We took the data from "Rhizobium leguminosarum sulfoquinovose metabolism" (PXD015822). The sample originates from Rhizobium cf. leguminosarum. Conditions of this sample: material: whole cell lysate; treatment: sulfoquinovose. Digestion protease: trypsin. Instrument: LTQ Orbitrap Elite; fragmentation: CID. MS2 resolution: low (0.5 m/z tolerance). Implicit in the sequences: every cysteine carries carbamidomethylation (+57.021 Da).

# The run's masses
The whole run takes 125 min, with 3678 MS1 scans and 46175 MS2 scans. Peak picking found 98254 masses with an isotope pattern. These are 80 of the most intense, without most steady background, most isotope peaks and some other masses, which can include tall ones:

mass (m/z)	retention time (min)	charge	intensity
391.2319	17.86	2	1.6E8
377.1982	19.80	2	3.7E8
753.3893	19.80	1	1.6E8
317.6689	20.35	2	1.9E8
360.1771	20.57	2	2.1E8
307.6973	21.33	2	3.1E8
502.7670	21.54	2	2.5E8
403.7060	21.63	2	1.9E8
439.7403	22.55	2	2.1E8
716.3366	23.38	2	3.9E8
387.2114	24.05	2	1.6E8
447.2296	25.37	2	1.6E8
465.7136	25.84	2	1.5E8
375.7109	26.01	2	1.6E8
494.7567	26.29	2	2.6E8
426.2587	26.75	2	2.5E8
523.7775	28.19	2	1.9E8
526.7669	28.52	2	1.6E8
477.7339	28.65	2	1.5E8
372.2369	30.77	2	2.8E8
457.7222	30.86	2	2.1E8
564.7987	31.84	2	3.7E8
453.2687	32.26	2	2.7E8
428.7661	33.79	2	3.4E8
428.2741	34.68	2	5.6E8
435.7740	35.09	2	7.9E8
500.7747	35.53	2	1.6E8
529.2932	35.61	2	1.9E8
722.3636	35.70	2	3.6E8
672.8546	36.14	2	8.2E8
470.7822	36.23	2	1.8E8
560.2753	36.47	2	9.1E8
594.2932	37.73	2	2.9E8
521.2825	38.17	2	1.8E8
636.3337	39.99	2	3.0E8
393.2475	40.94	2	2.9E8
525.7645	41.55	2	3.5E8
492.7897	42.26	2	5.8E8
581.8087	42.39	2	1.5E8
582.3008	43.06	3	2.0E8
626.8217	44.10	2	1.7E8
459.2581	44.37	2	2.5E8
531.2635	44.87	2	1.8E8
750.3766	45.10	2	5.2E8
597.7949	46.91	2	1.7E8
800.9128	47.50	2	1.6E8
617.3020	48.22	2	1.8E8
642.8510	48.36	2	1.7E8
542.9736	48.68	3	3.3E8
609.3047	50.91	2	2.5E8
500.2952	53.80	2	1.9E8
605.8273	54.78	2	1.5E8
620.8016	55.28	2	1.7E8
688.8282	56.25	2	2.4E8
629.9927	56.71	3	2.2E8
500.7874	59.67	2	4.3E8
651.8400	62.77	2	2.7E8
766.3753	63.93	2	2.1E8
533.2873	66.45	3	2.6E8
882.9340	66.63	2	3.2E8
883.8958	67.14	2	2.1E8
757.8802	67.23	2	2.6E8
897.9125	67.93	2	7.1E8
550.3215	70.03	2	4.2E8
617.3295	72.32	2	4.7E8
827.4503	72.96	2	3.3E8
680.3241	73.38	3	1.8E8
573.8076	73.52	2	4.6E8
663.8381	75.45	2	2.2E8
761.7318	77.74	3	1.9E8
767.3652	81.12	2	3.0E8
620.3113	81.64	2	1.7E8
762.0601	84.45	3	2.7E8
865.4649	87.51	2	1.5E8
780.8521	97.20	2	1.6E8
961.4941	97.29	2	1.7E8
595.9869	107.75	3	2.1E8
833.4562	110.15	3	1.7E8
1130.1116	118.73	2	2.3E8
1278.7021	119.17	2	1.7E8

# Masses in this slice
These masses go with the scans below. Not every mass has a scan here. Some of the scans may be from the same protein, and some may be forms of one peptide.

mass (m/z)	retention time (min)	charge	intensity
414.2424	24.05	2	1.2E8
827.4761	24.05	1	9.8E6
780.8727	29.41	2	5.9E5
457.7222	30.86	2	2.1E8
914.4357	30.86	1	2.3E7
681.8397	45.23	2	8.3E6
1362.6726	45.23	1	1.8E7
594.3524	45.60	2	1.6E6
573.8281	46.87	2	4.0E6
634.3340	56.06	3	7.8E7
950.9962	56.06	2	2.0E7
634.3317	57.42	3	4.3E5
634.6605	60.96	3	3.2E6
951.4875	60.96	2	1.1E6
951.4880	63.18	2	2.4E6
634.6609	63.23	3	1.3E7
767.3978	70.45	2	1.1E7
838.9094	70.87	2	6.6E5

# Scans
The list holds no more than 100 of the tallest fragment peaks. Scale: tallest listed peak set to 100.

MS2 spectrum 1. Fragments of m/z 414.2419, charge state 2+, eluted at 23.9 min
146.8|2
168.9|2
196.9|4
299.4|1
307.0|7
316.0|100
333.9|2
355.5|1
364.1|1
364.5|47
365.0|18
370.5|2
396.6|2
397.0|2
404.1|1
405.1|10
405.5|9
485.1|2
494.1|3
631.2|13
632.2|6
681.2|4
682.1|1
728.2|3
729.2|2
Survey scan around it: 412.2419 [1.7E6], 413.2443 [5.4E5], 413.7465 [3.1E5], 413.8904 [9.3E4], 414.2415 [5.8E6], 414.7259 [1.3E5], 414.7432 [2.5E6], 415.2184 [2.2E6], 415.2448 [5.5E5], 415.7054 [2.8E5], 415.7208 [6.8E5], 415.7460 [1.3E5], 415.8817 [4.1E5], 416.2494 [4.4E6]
Putative IDs:
#1 VPHSFIK: 95%
Source protein: Glutamine synthetase (A4U53_02630, A0A179BRW2, Rhizobium leguminosarum)
Matched peaks: 196.9 is b2, 307.0 is y5-H2O^2+, 316.0 is b3-H2O or y5^2+, 364.5 is y6^2+, 405.1 is p-H2O^2+, 494.1 is y4, 631.2 is y5, 632.2 is y5 isotope, 681.2 is b6, 682.1 is b6 isotope, 728.2 is y6, 729.2 is y6 isotope

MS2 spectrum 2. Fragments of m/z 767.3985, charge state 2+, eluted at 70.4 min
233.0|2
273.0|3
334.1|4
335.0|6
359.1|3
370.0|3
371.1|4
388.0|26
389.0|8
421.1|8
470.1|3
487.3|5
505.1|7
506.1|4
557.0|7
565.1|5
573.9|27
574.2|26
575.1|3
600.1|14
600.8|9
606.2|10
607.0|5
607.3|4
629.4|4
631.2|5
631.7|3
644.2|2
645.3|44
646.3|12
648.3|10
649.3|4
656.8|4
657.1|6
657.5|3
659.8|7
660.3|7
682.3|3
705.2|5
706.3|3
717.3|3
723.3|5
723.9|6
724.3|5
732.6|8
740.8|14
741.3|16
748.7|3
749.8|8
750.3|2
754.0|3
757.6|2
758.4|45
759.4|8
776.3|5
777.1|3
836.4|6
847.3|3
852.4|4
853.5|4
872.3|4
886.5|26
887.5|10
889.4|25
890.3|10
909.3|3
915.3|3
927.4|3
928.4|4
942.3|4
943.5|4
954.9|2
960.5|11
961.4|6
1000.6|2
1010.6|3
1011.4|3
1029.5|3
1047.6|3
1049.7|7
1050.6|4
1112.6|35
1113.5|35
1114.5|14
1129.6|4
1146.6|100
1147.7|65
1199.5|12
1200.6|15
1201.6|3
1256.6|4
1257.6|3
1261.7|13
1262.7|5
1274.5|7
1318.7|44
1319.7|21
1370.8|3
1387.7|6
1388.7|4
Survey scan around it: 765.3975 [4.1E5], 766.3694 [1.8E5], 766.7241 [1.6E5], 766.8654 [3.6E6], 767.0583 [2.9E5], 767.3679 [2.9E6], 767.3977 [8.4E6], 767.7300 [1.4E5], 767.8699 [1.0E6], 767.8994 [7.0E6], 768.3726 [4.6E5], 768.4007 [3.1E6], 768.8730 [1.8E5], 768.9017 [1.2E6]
Putative IDs:
#1 SQGDPYQIASQVLK: 99%
Source protein: Glutamine synthetase (A4U53_02630, A0A179BRW2, Rhizobium leguminosarum)
Matched peaks: 371.1 is b4-NH3, 388.0 is b4, 389.0 is b4 isotope, 487.3 is y4, 573.9 is y10^2+, 631.2 is b6-NH3, 645.3 is y6, 646.3 is y6 isotope, 648.3 is b6, 649.3 is b6 isotope, 723.9 is y13^2+, 776.3 is b7, 872.3 is b8-NH3, 886.5 is y8, 887.5 is y8 isotope, 889.4 is b8, 890.3 is b8 isotope, 960.5 is b9, 961.4 is b9 isotope, 1029.5 is b10-H2O, 1047.6 is b10, 1049.7 is y9, 1050.6 is y9 isotope, 1129.6 is y10-NH3, 1146.6 is y10, 1147.7 is y10 isotope, 1256.6 is b12-H2O, 1261.7 is y11, 1262.7 is y11 isotope, 1274.5 is b12, 1318.7 is y12, 1319.7 is y12 isotope, 1387.7 is b13, 1388.7 is b13 isotope

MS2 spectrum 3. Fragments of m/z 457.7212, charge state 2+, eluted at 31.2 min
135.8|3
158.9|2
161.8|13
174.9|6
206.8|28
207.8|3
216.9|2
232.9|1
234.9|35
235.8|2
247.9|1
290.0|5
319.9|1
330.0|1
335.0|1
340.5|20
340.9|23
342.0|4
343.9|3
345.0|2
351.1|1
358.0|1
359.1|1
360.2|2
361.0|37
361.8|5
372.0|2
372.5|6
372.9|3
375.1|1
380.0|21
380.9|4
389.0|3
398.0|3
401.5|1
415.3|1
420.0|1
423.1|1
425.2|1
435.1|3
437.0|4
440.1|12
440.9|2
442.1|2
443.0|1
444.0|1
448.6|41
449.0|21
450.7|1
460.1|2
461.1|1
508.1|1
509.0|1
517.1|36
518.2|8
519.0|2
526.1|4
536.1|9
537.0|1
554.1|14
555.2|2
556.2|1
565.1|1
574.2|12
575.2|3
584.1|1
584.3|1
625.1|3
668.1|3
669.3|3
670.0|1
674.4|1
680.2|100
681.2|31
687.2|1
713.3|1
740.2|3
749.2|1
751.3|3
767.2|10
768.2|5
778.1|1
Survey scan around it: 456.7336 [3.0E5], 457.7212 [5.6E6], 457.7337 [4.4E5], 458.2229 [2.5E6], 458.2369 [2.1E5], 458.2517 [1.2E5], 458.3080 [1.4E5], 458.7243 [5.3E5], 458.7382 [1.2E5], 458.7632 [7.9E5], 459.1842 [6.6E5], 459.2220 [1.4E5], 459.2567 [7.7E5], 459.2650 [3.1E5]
Putative IDs:
#1 FSYGVADR: 99%
Source protein: Glutamine synthetase (A4U53_02630, A0A179BRW2, Rhizobium leguminosarum)
Matched peaks: 135.8 is immonium Y, 174.9 is y1, 206.8 is a2, 234.9 is b2, 290.0 is y2, 340.9 is y6^2+, 343.9 is y3-NH3, 361.0 is y3, 361.8 is y3 isotope, 380.0 is b3-H2O, 380.9 is b3-H2O isotope, 398.0 is b3, 437.0 is b4-H2O, 448.6 is p-H2O^2+, 517.1 is y5, 518.2 is y5 isotope, 526.1 is a5, 536.1 is b5-H2O, 537.0 is b5-H2O isotope, 554.1 is b5, 555.2 is b5 isotope, 625.1 is b6, 680.2 is y6, 681.2 is y6 isotope, 740.2 is b7, 767.2 is y7, 768.2 is y7 isotope

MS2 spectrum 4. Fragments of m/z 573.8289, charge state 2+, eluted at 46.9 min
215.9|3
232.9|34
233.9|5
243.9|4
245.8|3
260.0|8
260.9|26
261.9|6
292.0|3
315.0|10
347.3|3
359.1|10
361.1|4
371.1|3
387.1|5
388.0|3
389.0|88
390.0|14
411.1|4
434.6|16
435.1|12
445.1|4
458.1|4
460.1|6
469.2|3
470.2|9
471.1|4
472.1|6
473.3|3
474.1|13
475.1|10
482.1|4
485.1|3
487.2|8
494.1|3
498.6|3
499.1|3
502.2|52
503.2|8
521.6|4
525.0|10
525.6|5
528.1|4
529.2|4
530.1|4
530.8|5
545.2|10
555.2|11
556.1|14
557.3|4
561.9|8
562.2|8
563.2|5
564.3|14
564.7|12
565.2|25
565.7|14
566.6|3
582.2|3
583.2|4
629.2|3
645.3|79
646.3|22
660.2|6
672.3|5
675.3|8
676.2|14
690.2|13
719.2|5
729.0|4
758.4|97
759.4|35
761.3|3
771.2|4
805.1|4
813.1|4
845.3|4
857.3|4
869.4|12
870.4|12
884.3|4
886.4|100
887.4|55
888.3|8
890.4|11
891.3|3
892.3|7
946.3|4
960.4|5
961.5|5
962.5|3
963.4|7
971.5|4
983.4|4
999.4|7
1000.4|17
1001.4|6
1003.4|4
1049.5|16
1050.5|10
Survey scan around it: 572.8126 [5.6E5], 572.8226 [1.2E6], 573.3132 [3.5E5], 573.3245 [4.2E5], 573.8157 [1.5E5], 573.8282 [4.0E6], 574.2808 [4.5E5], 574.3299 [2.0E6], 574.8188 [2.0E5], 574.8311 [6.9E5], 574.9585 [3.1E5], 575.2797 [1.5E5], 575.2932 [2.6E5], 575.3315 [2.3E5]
Compared with scan 2, the neutral mass is about 387.14 Da lighter. Recurring here: that scan's y4, y6, y8 and y9. Shifted by that mass: that scan's b6 to 260.9 (b2 here), b7 to 389.0 (b3 here), b8 to 502.2 (b4 here), b10 to 660.2 (b6 here), b13 to 1000.4 (b9 here).
Putative IDs:
#1 PYQIASQVLK: 99%
Source protein: Glutamine synthetase (A4U53_02630, A0A179BRW2, Rhizobium leguminosarum)
Matched peaks: 232.9 is a2, 260.0 is y2, 260.9 is b2, 359.1 is y3, 361.1 is a3, 371.1 is b3-H2O, 389.0 is b3, 390.0 is b3 isotope, 470.2 is y4-NH3, 471.1 is y4-NH3 isotope, 474.1 is a4, 485.1 is b4-NH3, 487.2 is y4, 502.2 is b4, 503.2 is b4 isotope, 545.2 is a5, 555.2 is b5-H2O, 556.1 is b5-NH3, 564.7 is p-H2O^2+, 645.3 is y6, 646.3 is y6 isotope, 660.2 is b6, 758.4 is y7, 759.4 is y7 isotope, 771.2 is b7-NH3, 869.4 is b8-H2O or y8-NH3, 886.4 is y8, 983.4 is b9-NH3, 1000.4 is b9, 1001.4 is b9 isotope, 1049.5 is y9, 1050.5 is y9 isotope

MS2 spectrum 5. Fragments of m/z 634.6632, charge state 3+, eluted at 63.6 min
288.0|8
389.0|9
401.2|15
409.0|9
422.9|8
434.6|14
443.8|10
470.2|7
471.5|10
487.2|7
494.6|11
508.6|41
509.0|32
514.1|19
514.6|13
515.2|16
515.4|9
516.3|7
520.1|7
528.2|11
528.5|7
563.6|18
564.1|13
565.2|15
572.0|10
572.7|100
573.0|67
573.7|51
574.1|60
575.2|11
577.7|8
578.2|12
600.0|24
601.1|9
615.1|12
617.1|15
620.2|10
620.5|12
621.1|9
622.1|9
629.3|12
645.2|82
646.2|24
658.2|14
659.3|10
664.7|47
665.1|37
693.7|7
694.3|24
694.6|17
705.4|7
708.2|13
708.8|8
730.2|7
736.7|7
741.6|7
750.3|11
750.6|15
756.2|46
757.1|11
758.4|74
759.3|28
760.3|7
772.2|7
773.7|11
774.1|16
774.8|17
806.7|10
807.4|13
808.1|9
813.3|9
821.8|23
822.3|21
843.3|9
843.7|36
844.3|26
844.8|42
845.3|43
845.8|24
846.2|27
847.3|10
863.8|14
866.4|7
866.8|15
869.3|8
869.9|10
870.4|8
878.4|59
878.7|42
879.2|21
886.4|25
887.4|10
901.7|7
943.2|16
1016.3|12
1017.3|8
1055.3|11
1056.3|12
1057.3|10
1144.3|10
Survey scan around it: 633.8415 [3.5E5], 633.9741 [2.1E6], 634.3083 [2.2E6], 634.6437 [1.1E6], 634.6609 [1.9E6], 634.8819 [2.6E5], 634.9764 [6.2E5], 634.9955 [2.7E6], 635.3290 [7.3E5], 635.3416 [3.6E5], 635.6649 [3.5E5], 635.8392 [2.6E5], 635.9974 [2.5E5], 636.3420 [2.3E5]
Compared with scan 2, this peptide measures about 368.19 Da heavier. Shared peaks include that scan's y4, y6 and y8. Moved by the same mass: that scan's b4 to 756.2 (b7 here), b6 to 1016.3 (b9 here), b7 to 1144.3 (b10 here).
Putative IDs:
#1 RPN[Deamidated]SQGDPYQIASQVLK: 75%
#2 RPNSQ[Deamidated]GDPYQIASQVLK: 15%
Source protein: Glutamine synthetase (A4U53_02630, A0A179BRW2, Rhizobium leguminosarum)
Matched peaks under the best match: 443.8 is y8^2+, 470.2 is y4-NH3, 487.2 is y4, 508.6 is b9^2+, 572.7 is b10^2+, 629.3 is b11^2+, 645.2 is y6, 646.2 is y6 isotope, 664.7 is b12^2+, 708.2 is b13^2+, 756.2 is b7, 757.1 is b7 isotope, 758.4 is y7, 759.3 is y7 isotope, 772.2 is b14^2+, 821.8 is b15^2+, 878.4 is b16^2+, 886.4 is y8, 887.4 is y8 isotope, 1016.3 is b9, 1017.3 is b9 isotope, 1144.3 is b10

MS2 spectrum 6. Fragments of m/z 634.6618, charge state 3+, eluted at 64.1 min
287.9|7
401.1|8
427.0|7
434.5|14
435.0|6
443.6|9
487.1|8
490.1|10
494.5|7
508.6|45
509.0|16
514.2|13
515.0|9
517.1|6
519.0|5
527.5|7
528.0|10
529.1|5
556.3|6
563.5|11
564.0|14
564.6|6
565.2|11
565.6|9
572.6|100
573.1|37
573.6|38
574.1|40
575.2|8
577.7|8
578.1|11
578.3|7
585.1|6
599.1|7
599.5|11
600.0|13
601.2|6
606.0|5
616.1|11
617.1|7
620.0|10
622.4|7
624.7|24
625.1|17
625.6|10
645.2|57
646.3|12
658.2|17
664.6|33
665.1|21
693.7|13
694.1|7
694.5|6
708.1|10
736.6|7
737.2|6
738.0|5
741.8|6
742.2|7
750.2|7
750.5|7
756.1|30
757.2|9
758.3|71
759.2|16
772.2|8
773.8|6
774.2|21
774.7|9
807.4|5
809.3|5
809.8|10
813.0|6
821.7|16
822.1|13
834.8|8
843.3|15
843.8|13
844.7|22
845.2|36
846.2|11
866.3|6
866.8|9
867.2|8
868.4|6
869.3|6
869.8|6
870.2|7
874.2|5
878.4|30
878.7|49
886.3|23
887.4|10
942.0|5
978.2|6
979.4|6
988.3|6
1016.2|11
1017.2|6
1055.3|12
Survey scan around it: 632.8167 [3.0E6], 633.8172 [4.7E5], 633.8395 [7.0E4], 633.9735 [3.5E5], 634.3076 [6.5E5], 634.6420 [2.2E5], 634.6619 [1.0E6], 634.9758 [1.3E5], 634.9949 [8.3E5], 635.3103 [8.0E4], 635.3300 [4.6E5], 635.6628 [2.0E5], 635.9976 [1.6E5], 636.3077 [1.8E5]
Against scan 2, the neutral mass is about 368.18 Da heavier. Recurring here: scan 2's y4, y6 and y8. Moved by the same mass: scan 2's b4 to 756.1 (b7 here), b6 to 1016.2 (b9 here).
Putative IDs:
#1 RPN[Deamidated]SQGDPYQIASQVLK: 75%
#2 RPNSQ[Deamidated]GDPYQIASQVLK: 15%
Source protein: Glutamine synthetase (A4U53_02630, A0A179BRW2, Rhizobium leguminosarum)
Matched peaks under the best match: 427.0 is b8^2+, 443.6 is y8^2+, 487.1 is y4, 508.6 is b9^2+, 572.6 is b10^2+, 574.1 is y5, 575.2 is y5 isotope, 645.2 is y6, 646.3 is y6 isotope, 664.6 is b12^2+, 708.1 is b13^2+, 756.1 is b7, 757.2 is b7 isotope, 758.3 is y7, 759.2 is y7 isotope, 772.2 is b14^2+, 821.7 is b15^2+, 878.7 is b16^2+, 886.3 is y8, 887.4 is y8 isotope, 1016.2 is b9, 1017.2 is b9 isotope

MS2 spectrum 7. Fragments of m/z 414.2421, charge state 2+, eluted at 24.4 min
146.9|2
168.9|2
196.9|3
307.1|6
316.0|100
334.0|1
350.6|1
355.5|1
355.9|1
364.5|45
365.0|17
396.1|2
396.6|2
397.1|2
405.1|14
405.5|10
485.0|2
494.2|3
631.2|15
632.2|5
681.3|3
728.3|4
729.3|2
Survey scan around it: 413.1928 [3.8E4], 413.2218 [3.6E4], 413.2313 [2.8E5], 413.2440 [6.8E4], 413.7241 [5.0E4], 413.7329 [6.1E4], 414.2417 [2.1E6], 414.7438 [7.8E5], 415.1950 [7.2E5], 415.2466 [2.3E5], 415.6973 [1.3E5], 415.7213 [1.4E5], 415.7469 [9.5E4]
Same precursor as scan 1. Recurring here: scan 1's b2, b6, y4, y5, y6 and y6^2+.
Putative IDs:
#1 VPHSFIK: 95%
Source protein: Glutamine synthetase (A4U53_02630, A0A179BRW2, Rhizobium leguminosarum)
Matched peaks: 168.9 is a2, 196.9 is b2, 307.1 is y5-H2O^2+, 316.0 is b3-H2O or y5^2+, 364.5 is y6^2+, 405.1 is p-H2O^2+, 494.2 is y4, 631.2 is y5, 632.2 is y5 isotope, 681.3 is b6, 728.3 is y6, 729.3 is y6 isotope

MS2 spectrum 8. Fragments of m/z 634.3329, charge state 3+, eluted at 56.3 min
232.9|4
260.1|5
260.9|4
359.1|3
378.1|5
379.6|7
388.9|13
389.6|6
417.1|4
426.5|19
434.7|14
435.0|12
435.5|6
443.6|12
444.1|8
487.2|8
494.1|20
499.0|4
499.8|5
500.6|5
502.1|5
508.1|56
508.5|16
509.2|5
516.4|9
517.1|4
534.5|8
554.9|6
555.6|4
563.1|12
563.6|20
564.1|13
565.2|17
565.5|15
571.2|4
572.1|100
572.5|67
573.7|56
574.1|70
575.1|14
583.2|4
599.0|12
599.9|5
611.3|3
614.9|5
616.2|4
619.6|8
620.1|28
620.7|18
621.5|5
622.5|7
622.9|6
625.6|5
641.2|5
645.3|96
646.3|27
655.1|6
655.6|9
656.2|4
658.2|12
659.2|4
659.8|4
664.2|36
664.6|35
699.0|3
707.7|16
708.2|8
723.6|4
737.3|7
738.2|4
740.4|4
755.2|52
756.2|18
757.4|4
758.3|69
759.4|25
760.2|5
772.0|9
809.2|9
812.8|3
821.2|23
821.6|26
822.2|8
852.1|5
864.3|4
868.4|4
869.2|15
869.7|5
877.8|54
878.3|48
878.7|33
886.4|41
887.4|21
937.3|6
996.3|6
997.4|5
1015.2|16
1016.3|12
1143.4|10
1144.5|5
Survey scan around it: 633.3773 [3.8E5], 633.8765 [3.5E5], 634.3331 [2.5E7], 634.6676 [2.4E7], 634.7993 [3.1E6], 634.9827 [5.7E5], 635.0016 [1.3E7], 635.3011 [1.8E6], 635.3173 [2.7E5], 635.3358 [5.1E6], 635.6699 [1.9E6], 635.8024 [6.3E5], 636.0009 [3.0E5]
Compared with scan 2, this peptide measures about 367.19 Da heavier. The peaks in common include that scan's y4, y6 and y8. Shifted by that mass: that scan's b4 to 755.2 (b7 here), b6 to 1015.2 (b9 here), b7 to 1143.4 (b10 here).
Putative IDs:
#1 RPNSQGDPYQIASQVLK: 99%
Source protein: Glutamine synthetase (A4U53_02630, A0A179BRW2, Rhizobium leguminosarum)
Matched peaks: 260.1 is y2, 359.1 is y3, 378.1 is b7^2+, 426.5 is b8^2+, 434.7 is y8-H2O^2+, 443.6 is y8^2+, 487.2 is y4, 508.1 is b9^2+, 563.1 is b10-H2O^2+, 572.1 is b10^2+, 574.1 is y5, 575.1 is y5 isotope, 583.2 is b5, 645.3 is y6, 646.3 is y6 isotope, 659.8 is y12^2+, 664.2 is b12^2+, 707.7 is b13^2+, 740.4 is y7-H2O, 755.2 is b7, 756.2 is b7 isotope, 758.3 is y7, 759.4 is y7 isotope, 772.0 is b14^2+, 821.6 is b15^2+, 877.8 is b16^2+, 886.4 is y8, 887.4 is y8 isotope, 1015.2 is b9, 1016.3 is b9 isotope, 1143.4 is b10, 1144.5 is b10 isotope

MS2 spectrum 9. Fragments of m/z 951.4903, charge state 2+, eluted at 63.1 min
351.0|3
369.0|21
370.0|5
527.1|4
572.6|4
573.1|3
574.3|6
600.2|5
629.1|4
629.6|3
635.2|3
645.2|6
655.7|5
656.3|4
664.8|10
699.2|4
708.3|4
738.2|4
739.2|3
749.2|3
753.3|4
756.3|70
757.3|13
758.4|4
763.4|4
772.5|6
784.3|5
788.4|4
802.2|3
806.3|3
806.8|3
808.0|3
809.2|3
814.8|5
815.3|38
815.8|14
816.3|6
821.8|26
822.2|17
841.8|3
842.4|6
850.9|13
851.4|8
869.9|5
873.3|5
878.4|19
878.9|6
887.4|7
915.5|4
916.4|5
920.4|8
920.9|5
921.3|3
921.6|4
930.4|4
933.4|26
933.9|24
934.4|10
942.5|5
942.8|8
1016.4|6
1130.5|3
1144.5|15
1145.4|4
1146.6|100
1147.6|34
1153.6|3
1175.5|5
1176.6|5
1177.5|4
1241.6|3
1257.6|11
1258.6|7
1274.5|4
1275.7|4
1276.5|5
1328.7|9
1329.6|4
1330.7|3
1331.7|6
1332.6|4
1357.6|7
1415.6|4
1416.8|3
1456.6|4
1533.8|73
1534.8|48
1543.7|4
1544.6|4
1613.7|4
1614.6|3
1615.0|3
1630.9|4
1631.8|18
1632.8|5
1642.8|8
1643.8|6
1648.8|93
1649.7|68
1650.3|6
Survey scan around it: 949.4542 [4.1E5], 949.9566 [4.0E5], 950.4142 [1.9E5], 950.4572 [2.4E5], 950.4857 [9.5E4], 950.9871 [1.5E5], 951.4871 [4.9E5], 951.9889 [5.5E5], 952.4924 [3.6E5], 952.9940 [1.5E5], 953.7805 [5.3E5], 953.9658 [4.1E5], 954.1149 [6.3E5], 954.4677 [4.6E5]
Relative to scan 2, the neutral mass is about 368.18 Da heavier. Shared peaks include scan 2's y10. Moved by the same mass: scan 2's b4 to 756.3 (b7 here), b6 to 1016.4 (b9 here), b7 to 1144.5 (b10 here), b8 to 1257.6 (b11 here), b9 to 1328.7 (b12 here).
Putative IDs:
#1 RPN[Deamidated]SQGDPYQIASQVLK: 90%
#2 RPNSQ[Deamidated]GDPYQIASQVLK: 5%
Source protein: Glutamine synthetase (A4U53_02630, A0A179BRW2, Rhizobium leguminosarum)
Matched peaks under the best match: 369.0 is b3, 370.0 is b3 isotope, 574.3 is y5, 664.8 is b12^2+, 738.2 is b7-H2O, 756.3 is b7, 757.3 is b7 isotope, 815.8 is y15-H2O^2+, 821.8 is b15^2+, 878.4 is b16^2+, 1016.4 is b9, 1144.5 is b10, 1145.4 is b10 isotope, 1146.6 is y10, 1147.6 is y10 isotope, 1257.6 is b11, 1258.6 is b11 isotope, 1328.7 is b12, 1329.6 is b12 isotope, 1415.6 is b13, 1416.8 is b13 isotope, 1533.8 is y14, 1534.8 is y14 isotope, 1543.7 is b14, 1544.6 is b14 isotope, 1631.8 is y15-NH3, 1632.8 is y15-NH3 isotope, 1642.8 is b15, 1643.8 is b15 isotope, 1648.8 is y15, 1649.7 is y15 isotope

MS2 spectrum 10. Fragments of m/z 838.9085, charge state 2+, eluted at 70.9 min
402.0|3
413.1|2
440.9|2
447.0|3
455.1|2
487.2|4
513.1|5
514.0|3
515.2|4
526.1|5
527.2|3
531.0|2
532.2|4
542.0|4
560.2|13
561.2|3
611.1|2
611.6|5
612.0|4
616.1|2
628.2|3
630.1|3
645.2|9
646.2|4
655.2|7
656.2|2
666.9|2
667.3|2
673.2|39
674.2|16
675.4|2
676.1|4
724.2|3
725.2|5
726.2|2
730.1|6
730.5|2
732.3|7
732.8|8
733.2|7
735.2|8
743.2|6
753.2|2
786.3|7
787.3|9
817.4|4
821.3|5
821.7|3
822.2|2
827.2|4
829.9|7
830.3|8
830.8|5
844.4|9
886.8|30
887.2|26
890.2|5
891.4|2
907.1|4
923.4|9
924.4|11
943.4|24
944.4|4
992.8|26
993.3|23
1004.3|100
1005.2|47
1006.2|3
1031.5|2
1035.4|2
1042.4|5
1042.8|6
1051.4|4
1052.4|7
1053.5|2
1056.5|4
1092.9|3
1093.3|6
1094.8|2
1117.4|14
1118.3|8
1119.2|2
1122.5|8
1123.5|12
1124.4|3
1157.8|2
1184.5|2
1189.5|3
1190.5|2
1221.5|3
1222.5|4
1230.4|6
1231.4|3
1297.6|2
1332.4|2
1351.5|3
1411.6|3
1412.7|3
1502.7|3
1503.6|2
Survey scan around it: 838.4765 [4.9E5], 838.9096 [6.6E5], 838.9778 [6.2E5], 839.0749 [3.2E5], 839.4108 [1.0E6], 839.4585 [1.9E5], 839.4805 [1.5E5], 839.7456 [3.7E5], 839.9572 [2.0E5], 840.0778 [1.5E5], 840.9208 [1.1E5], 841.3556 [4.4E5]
Putative IDs:
#1 FGEILLPGDEDTQSR: 85%
Source protein: DUF1232 domain-containing protein (B5P46_30350, A0A4Q1TH44, Rhizobium leguminosarum)
Matched peaks: 447.0 is b4, 532.2 is a5, 560.2 is b5, 561.2 is b5 isotope, 645.2 is a6, 655.2 is b6-H2O, 656.2 is b6-H2O isotope, 673.2 is b6, 674.2 is b6 isotope, 735.2 is y6, 890.2 is y8-NH3, 924.4 is b9-H2O, 1004.3 is y9, 1005.2 is y9 isotope, 1117.4 is y10, 1118.3 is y10 isotope, 1230.4 is y11, 1231.4 is y11 isotope, 1502.7 is b14, 1503.6 is b14 isotope

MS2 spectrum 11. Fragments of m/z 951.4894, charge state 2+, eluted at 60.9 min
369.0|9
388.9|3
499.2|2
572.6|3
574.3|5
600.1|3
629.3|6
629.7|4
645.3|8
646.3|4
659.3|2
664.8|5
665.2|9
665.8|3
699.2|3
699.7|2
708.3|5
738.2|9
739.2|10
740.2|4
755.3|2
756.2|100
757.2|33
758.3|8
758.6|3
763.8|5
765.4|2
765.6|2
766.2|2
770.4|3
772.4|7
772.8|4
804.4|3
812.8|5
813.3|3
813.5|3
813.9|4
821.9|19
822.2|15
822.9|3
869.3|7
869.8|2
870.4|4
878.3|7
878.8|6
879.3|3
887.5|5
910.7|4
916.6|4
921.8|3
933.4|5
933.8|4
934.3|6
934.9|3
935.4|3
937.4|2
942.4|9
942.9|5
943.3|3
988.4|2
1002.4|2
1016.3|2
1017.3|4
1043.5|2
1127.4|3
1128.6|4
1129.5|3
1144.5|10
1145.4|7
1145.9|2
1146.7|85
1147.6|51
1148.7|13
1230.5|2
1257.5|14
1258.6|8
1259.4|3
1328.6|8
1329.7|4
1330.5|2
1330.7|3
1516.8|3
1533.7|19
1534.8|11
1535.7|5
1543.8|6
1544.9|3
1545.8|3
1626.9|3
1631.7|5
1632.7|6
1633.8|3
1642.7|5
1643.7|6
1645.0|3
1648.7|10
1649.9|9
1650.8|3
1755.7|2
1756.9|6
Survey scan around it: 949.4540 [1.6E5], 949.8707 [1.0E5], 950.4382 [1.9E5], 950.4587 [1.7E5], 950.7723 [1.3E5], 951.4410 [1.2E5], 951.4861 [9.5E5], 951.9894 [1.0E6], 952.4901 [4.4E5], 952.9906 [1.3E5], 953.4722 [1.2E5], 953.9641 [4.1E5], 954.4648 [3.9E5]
Same precursor as scan 9, but 2 min earlier. Shared peaks include that scan's b12^2+, b14, b15, b15^2+, y5, y10, y14 and y15.
Putative IDs:
#1 RPN[Deamidated]SQGDPYQIASQVLK: 90%
#2 RPNSQ[Deamidated]GDPYQIASQVLK: 5%
Source protein: Glutamine synthetase (A4U53_02630, A0A179BRW2, Rhizobium leguminosarum)
Matched peaks under the best match: 369.0 is b3, 574.3 is y5, 645.3 is y6, 646.3 is y6 isotope, 665.2 is b12^2+, 738.2 is b7-H2O, 739.2 is b7-NH3, 740.2 is b7-NH3 isotope, 756.2 is b7, 757.2 is b7 isotope, 821.9 is b15^2+, 942.4 is p-H2O^2+, 988.4 is a9, 1016.3 is b9, 1127.4 is b10-NH3, 1128.6 is y10-H2O, 1144.5 is b10, 1145.4 is b10 isotope, 1146.7 is y10, 1147.6 is y10 isotope, 1257.5 is b11, 1258.6 is b11 isotope, 1328.6 is b12, 1329.7 is b12 isotope, 1533.7 is y14, 1534.8 is y14 isotope, 1543.8 is b14, 1544.9 is b14 isotope, 1631.7 is y15-NH3, 1642.7 is b15, 1643.7 is b15 isotope, 1648.7 is y15, 1649.9 is y15 isotope, 1755.7 is b16

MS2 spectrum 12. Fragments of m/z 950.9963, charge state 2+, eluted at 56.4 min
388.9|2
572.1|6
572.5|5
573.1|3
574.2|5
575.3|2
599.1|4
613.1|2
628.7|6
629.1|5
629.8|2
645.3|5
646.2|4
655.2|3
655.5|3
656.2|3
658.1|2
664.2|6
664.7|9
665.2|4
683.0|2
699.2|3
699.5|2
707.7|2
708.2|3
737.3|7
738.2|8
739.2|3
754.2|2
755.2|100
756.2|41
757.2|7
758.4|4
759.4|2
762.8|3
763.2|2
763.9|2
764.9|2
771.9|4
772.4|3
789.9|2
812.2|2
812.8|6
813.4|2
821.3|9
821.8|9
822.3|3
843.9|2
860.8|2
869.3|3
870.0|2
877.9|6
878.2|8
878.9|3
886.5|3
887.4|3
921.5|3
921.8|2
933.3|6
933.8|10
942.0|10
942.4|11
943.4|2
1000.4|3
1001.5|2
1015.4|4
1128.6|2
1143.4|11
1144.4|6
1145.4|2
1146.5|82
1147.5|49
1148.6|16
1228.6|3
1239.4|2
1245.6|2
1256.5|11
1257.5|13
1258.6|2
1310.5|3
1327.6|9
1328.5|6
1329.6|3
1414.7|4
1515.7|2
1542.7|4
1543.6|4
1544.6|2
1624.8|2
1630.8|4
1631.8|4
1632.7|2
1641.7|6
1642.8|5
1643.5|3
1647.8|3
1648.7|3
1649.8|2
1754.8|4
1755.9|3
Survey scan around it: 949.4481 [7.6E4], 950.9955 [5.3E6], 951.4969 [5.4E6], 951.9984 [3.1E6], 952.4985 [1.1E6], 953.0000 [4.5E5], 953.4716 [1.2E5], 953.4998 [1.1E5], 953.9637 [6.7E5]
The same neutral mass as scan 8, in a different charge state and at about the same time. Shared peaks include that scan's b7, b9, b10, b12^2+, b15^2+, y5, y6 and y8.
Putative IDs:
#1 RPNSQGDPYQIASQVLK: 99%
Source protein: Glutamine synthetase (A4U53_02630, A0A179BRW2, Rhizobium leguminosarum)
Matched peaks: 574.2 is y5, 575.3 is y5 isotope, 645.3 is y6, 664.7 is b12^2+, 737.3 is b7-H2O, 738.2 is b7-NH3, 739.2 is b7-NH3 isotope, 755.2 is b7, 756.2 is b7 isotope, 821.3 is b15^2+, 886.5 is y8, 942.0 is p-H2O^2+, 1015.4 is b9, 1128.6 is y10-H2O, 1143.4 is b10, 1144.4 is b10 isotope, 1146.5 is y10, 1147.5 is y10 isotope, 1239.4 is b11-NH3, 1256.5 is b11, 1310.5 is b12-NH3, 1327.6 is b12, 1328.5 is b12 isotope, 1414.7 is b13, 1515.7 is y14-H2O, 1542.7 is b14, 1543.6 is b14 isotope, 1641.7 is b15, 1642.8 is b15 isotope, 1647.8 is y15, 1648.7 is y15 isotope, 1754.8 is b16, 1755.9 is b16 isotope

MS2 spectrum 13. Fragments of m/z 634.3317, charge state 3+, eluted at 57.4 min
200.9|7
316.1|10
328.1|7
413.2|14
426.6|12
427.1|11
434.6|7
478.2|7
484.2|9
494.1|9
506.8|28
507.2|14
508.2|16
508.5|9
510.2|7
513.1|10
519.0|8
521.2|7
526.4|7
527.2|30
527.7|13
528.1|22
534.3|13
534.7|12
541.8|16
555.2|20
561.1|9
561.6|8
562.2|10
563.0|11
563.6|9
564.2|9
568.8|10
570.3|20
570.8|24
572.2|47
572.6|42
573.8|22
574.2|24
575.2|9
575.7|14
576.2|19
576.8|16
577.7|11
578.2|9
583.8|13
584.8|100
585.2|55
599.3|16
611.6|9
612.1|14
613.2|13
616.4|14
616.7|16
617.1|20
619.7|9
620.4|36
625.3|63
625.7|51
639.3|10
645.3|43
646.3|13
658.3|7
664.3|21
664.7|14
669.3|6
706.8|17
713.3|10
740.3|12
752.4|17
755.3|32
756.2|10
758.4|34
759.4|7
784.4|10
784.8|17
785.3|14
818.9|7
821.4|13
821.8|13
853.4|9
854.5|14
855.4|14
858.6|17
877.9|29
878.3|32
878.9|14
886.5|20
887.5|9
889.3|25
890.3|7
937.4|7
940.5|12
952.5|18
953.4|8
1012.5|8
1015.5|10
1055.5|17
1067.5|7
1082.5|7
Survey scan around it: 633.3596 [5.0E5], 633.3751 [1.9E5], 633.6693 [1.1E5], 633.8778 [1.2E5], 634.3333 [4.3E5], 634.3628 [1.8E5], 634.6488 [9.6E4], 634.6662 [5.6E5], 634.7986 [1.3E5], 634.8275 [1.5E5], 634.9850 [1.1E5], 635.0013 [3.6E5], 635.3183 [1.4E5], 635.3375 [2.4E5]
The same precursor as scan 8. Recurring here: scan 8's b9^2+, b10^2+, b12^2+, b15^2+, b16^2+, y6, y7 and y8.
Putative IDs:
#1 RPNSQGDPYQIASQVLK: 99%
Source protein: Glutamine synthetase (A4U53_02630, A0A179BRW2, Rhizobium leguminosarum)
Matched peaks: 426.6 is b8^2+, 508.2 is b9^2+, 572.2 is b10^2+, 574.2 is y5 or y10^2+, 645.3 is y6, 646.3 is y6 isotope, 664.3 is b12^2+, 755.3 is b7, 756.2 is b7 isotope, 758.4 is y7, 759.4 is y7 isotope, 821.4 is b15^2+, 878.3 is b16^2+, 886.5 is y8, 887.5 is y8 isotope, 1015.5 is b9

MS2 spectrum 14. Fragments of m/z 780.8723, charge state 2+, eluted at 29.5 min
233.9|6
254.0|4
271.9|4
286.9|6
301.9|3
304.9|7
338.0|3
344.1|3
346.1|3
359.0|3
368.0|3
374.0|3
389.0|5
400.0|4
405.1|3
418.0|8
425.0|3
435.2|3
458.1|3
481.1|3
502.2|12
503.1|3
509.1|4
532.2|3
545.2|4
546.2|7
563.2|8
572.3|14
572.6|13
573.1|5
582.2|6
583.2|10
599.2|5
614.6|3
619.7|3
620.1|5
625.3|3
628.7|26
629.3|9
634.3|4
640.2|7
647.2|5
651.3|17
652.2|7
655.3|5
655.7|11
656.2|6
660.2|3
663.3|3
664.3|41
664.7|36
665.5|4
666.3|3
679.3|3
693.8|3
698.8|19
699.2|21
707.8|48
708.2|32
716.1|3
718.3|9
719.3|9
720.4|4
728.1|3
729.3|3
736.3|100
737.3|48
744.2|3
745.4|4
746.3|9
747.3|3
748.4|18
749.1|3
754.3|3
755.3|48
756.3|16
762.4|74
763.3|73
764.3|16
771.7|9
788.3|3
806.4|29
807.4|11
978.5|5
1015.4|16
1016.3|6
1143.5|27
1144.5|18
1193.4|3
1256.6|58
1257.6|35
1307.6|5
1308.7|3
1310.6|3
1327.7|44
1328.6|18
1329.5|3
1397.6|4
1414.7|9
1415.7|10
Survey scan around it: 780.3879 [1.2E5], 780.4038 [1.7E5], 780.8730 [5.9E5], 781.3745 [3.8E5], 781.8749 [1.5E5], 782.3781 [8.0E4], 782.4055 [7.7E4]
Compared with scan 13, the neutral mass is about 340.24 Da lighter. Shared peaks include that scan's b7, b9, b10^2+ and b12^2+. Moved by the same mass, divided by the ion's charge: that scan's b16^2+ to 707.8 (b13^2+ here), y8 to 546.2 (y5 here).
Putative IDs:
#1 RPNSQGDPYQIASQ: 99%
Source protein: Glutamine synthetase (A4U53_02630, A0A179BRW2, Rhizobium leguminosarum)
Matched peaks: 546.2 is y5, 572.3 is b10^2+, 583.2 is b5, 628.7 is b11^2+, 640.2 is b6, 664.3 is b12^2+, 707.8 is b13^2+, 755.3 is b7, 756.3 is b7 isotope, 771.7 is p-H2O^2+, 788.3 is y7-H2O, 806.4 is y7, 807.4 is y7 isotope, 978.5 is y9, 1015.4 is b9, 1016.3 is b9 isotope, 1143.5 is b10, 1144.5 is b10 isotope, 1256.6 is b11, 1257.6 is b11 isotope, 1307.6 is y12, 1308.7 is y12 isotope, 1310.6 is b12-NH3, 1327.7 is b12, 1328.6 is b12 isotope, 1397.6 is b13-NH3, 1414.7 is b13

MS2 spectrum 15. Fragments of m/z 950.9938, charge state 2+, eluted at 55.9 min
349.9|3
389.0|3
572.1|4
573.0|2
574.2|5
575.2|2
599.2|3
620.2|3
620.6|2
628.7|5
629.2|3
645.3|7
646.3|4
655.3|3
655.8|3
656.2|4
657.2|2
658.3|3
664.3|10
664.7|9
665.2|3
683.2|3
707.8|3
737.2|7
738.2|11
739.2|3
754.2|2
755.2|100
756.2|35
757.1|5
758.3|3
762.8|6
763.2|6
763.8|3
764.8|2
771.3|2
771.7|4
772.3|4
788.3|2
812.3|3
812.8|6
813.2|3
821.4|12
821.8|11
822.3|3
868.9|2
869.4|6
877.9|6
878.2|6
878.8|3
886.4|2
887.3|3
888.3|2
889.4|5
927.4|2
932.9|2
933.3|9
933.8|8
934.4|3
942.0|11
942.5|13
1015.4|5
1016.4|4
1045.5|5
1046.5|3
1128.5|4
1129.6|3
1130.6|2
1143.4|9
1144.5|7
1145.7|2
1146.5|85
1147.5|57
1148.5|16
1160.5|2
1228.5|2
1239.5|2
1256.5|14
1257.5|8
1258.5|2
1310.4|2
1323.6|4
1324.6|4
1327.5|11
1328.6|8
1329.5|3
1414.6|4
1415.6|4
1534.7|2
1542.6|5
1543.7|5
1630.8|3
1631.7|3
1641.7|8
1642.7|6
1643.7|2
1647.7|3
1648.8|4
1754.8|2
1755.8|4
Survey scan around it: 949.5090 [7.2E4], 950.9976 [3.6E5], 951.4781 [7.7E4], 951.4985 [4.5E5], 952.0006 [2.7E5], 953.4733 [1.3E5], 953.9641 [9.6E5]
The same neutral mass as scan 13, in a different charge state, but 2 min earlier. Recurring here: scan 13's b7, b9, b12^2+, b15^2+, y6 and y8.
Putative IDs:
#1 RPNSQGDPYQIASQVLK: 99%
Source protein: Glutamine synthetase (A4U53_02630, A0A179BRW2, Rhizobium leguminosarum)
Matched peaks: 574.2 is y5, 575.2 is y5 isotope, 645.3 is y6, 646.3 is y6 isotope, 664.3 is b12^2+, 737.2 is b7-H2O, 738.2 is b7-NH3, 739.2 is b7-NH3 isotope, 755.2 is b7, 756.2 is b7 isotope, 821.4 is b15^2+, 869.4 is y8-NH3, 886.4 is y8, 942.0 is p-H2O^2+, 1015.4 is b9, 1016.4 is b9 isotope, 1128.5 is y10-H2O, 1143.4 is b10, 1144.5 is b10 isotope, 1146.5 is y10, 1147.5 is y10 isotope, 1228.5 is a11, 1239.5 is b11-NH3, 1256.5 is b11, 1257.5 is b11 isotope, 1310.4 is b12-NH3, 1327.5 is b12, 1328.6 is b12 isotope, 1414.6 is b13, 1542.6 is b14, 1543.7 is b14 isotope, 1630.8 is y15-NH3, 1631.7 is y15-NH3 isotope, 1641.7 is b15, 1642.7 is b15 isotope, 1647.7 is y15, 1754.8 is b16

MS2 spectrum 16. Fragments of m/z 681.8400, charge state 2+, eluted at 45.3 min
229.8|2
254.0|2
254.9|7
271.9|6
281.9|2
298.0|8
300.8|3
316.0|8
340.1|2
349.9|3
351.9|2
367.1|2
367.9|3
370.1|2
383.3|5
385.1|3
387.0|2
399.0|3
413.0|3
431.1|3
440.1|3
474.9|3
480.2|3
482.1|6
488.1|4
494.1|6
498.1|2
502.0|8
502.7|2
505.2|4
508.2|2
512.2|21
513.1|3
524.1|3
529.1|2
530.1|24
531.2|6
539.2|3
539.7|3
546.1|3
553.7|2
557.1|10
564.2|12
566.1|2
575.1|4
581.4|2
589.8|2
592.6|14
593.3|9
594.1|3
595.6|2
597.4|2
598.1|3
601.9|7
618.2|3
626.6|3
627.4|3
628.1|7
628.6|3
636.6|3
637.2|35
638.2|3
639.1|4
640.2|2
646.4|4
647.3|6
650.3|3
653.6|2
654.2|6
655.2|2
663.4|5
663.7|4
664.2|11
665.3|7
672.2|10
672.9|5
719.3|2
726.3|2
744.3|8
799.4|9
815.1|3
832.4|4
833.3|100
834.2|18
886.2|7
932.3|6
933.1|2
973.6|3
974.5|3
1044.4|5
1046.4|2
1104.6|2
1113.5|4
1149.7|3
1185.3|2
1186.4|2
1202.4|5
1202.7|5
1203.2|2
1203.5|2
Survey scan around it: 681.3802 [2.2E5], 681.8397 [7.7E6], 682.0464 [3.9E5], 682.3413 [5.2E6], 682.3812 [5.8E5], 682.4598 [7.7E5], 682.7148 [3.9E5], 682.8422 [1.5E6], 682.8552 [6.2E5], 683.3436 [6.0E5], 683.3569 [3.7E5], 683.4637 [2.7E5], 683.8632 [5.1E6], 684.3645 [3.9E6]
Putative IDs:
#1 TISEVPTASSASAAA: 99%
Source protein: Glutamine synthetase (A4U53_02630, A0A179BRW2, Rhizobium leguminosarum)
Matched peaks: 413.0 is b4-H2O, 431.1 is b4, 502.0 is a5, 512.2 is b5-H2O, 513.1 is b5-H2O isotope, 530.1 is b5, 531.2 is b5 isotope, 546.1 is y7-H2O, 564.2 is y7, 799.4 is b8, 833.3 is y10, 834.2 is y10 isotope, 932.3 is y11, 1044.4 is b11, 1202.4 is b13

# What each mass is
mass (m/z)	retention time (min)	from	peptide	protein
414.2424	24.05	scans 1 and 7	VPHSFIK	Glutamine synthetase (A0A179BRW2)
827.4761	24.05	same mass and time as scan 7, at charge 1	VPHSFIK	Glutamine synthetase (A0A179BRW2)
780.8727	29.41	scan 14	RPNSQGDPYQIASQ	Glutamine synthetase (A0A179BRW2)
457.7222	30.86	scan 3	FSYGVADR	Glutamine synthetase (A0A179BRW2)
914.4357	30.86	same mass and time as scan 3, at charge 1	FSYGVADR	Glutamine synthetase (A0A179BRW2)
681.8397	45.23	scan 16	TISEVPTASSASAAA	Glutamine synthetase (A0A179BRW2)
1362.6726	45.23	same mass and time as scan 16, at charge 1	TISEVPTASSASAAA	Glutamine synthetase (A0A179BRW2)
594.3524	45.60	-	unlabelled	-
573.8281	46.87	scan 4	PYQIASQVLK	Glutamine synthetase (A0A179BRW2)
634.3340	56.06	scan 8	RPNSQGDPYQIASQVLK	Glutamine synthetase (A0A179BRW2)
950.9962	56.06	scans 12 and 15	RPNSQGDPYQIASQVLK	Glutamine synthetase (A0A179BRW2)
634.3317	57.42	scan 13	RPNSQGDPYQIASQVLK	Glutamine synthetase (A0A179BRW2)
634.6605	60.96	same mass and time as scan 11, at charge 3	RPN[Deamidated]SQGDPYQIASQVLK (site uncertain)	Glutamine synthetase (A0A179BRW2)
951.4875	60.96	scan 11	RPN[Deamidated]SQGDPYQIASQVLK (site uncertain)	Glutamine synthetase (A0A179BRW2)
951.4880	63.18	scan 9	RPN[Deamidated]SQGDPYQIASQVLK (site uncertain)	Glutamine synthetase (A0A179BRW2)
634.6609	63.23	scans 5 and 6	RPN[Deamidated]SQGDPYQIASQVLK (site uncertain)	Glutamine synthetase (A0A179BRW2)
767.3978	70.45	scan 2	SQGDPYQIASQVLK	Glutamine synthetase (A0A179BRW2)
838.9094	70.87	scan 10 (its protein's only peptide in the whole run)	FGEILLPGDEDTQSR	DUF1232 domain-containing protein (A0A4Q1TH44) (rests on one peptide)

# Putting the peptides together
- Scans 1, 2, 3, 4, 5, 6, 7, 8, 9, 11, 12, 13, 14, 15 and 16: 7 peptides of Glutamine synthetase (A4U53_02630, A0A179BRW2, Rhizobium leguminosarum). These scans cover residues 285-292, 298-304 and 315-346 of its 346 residues.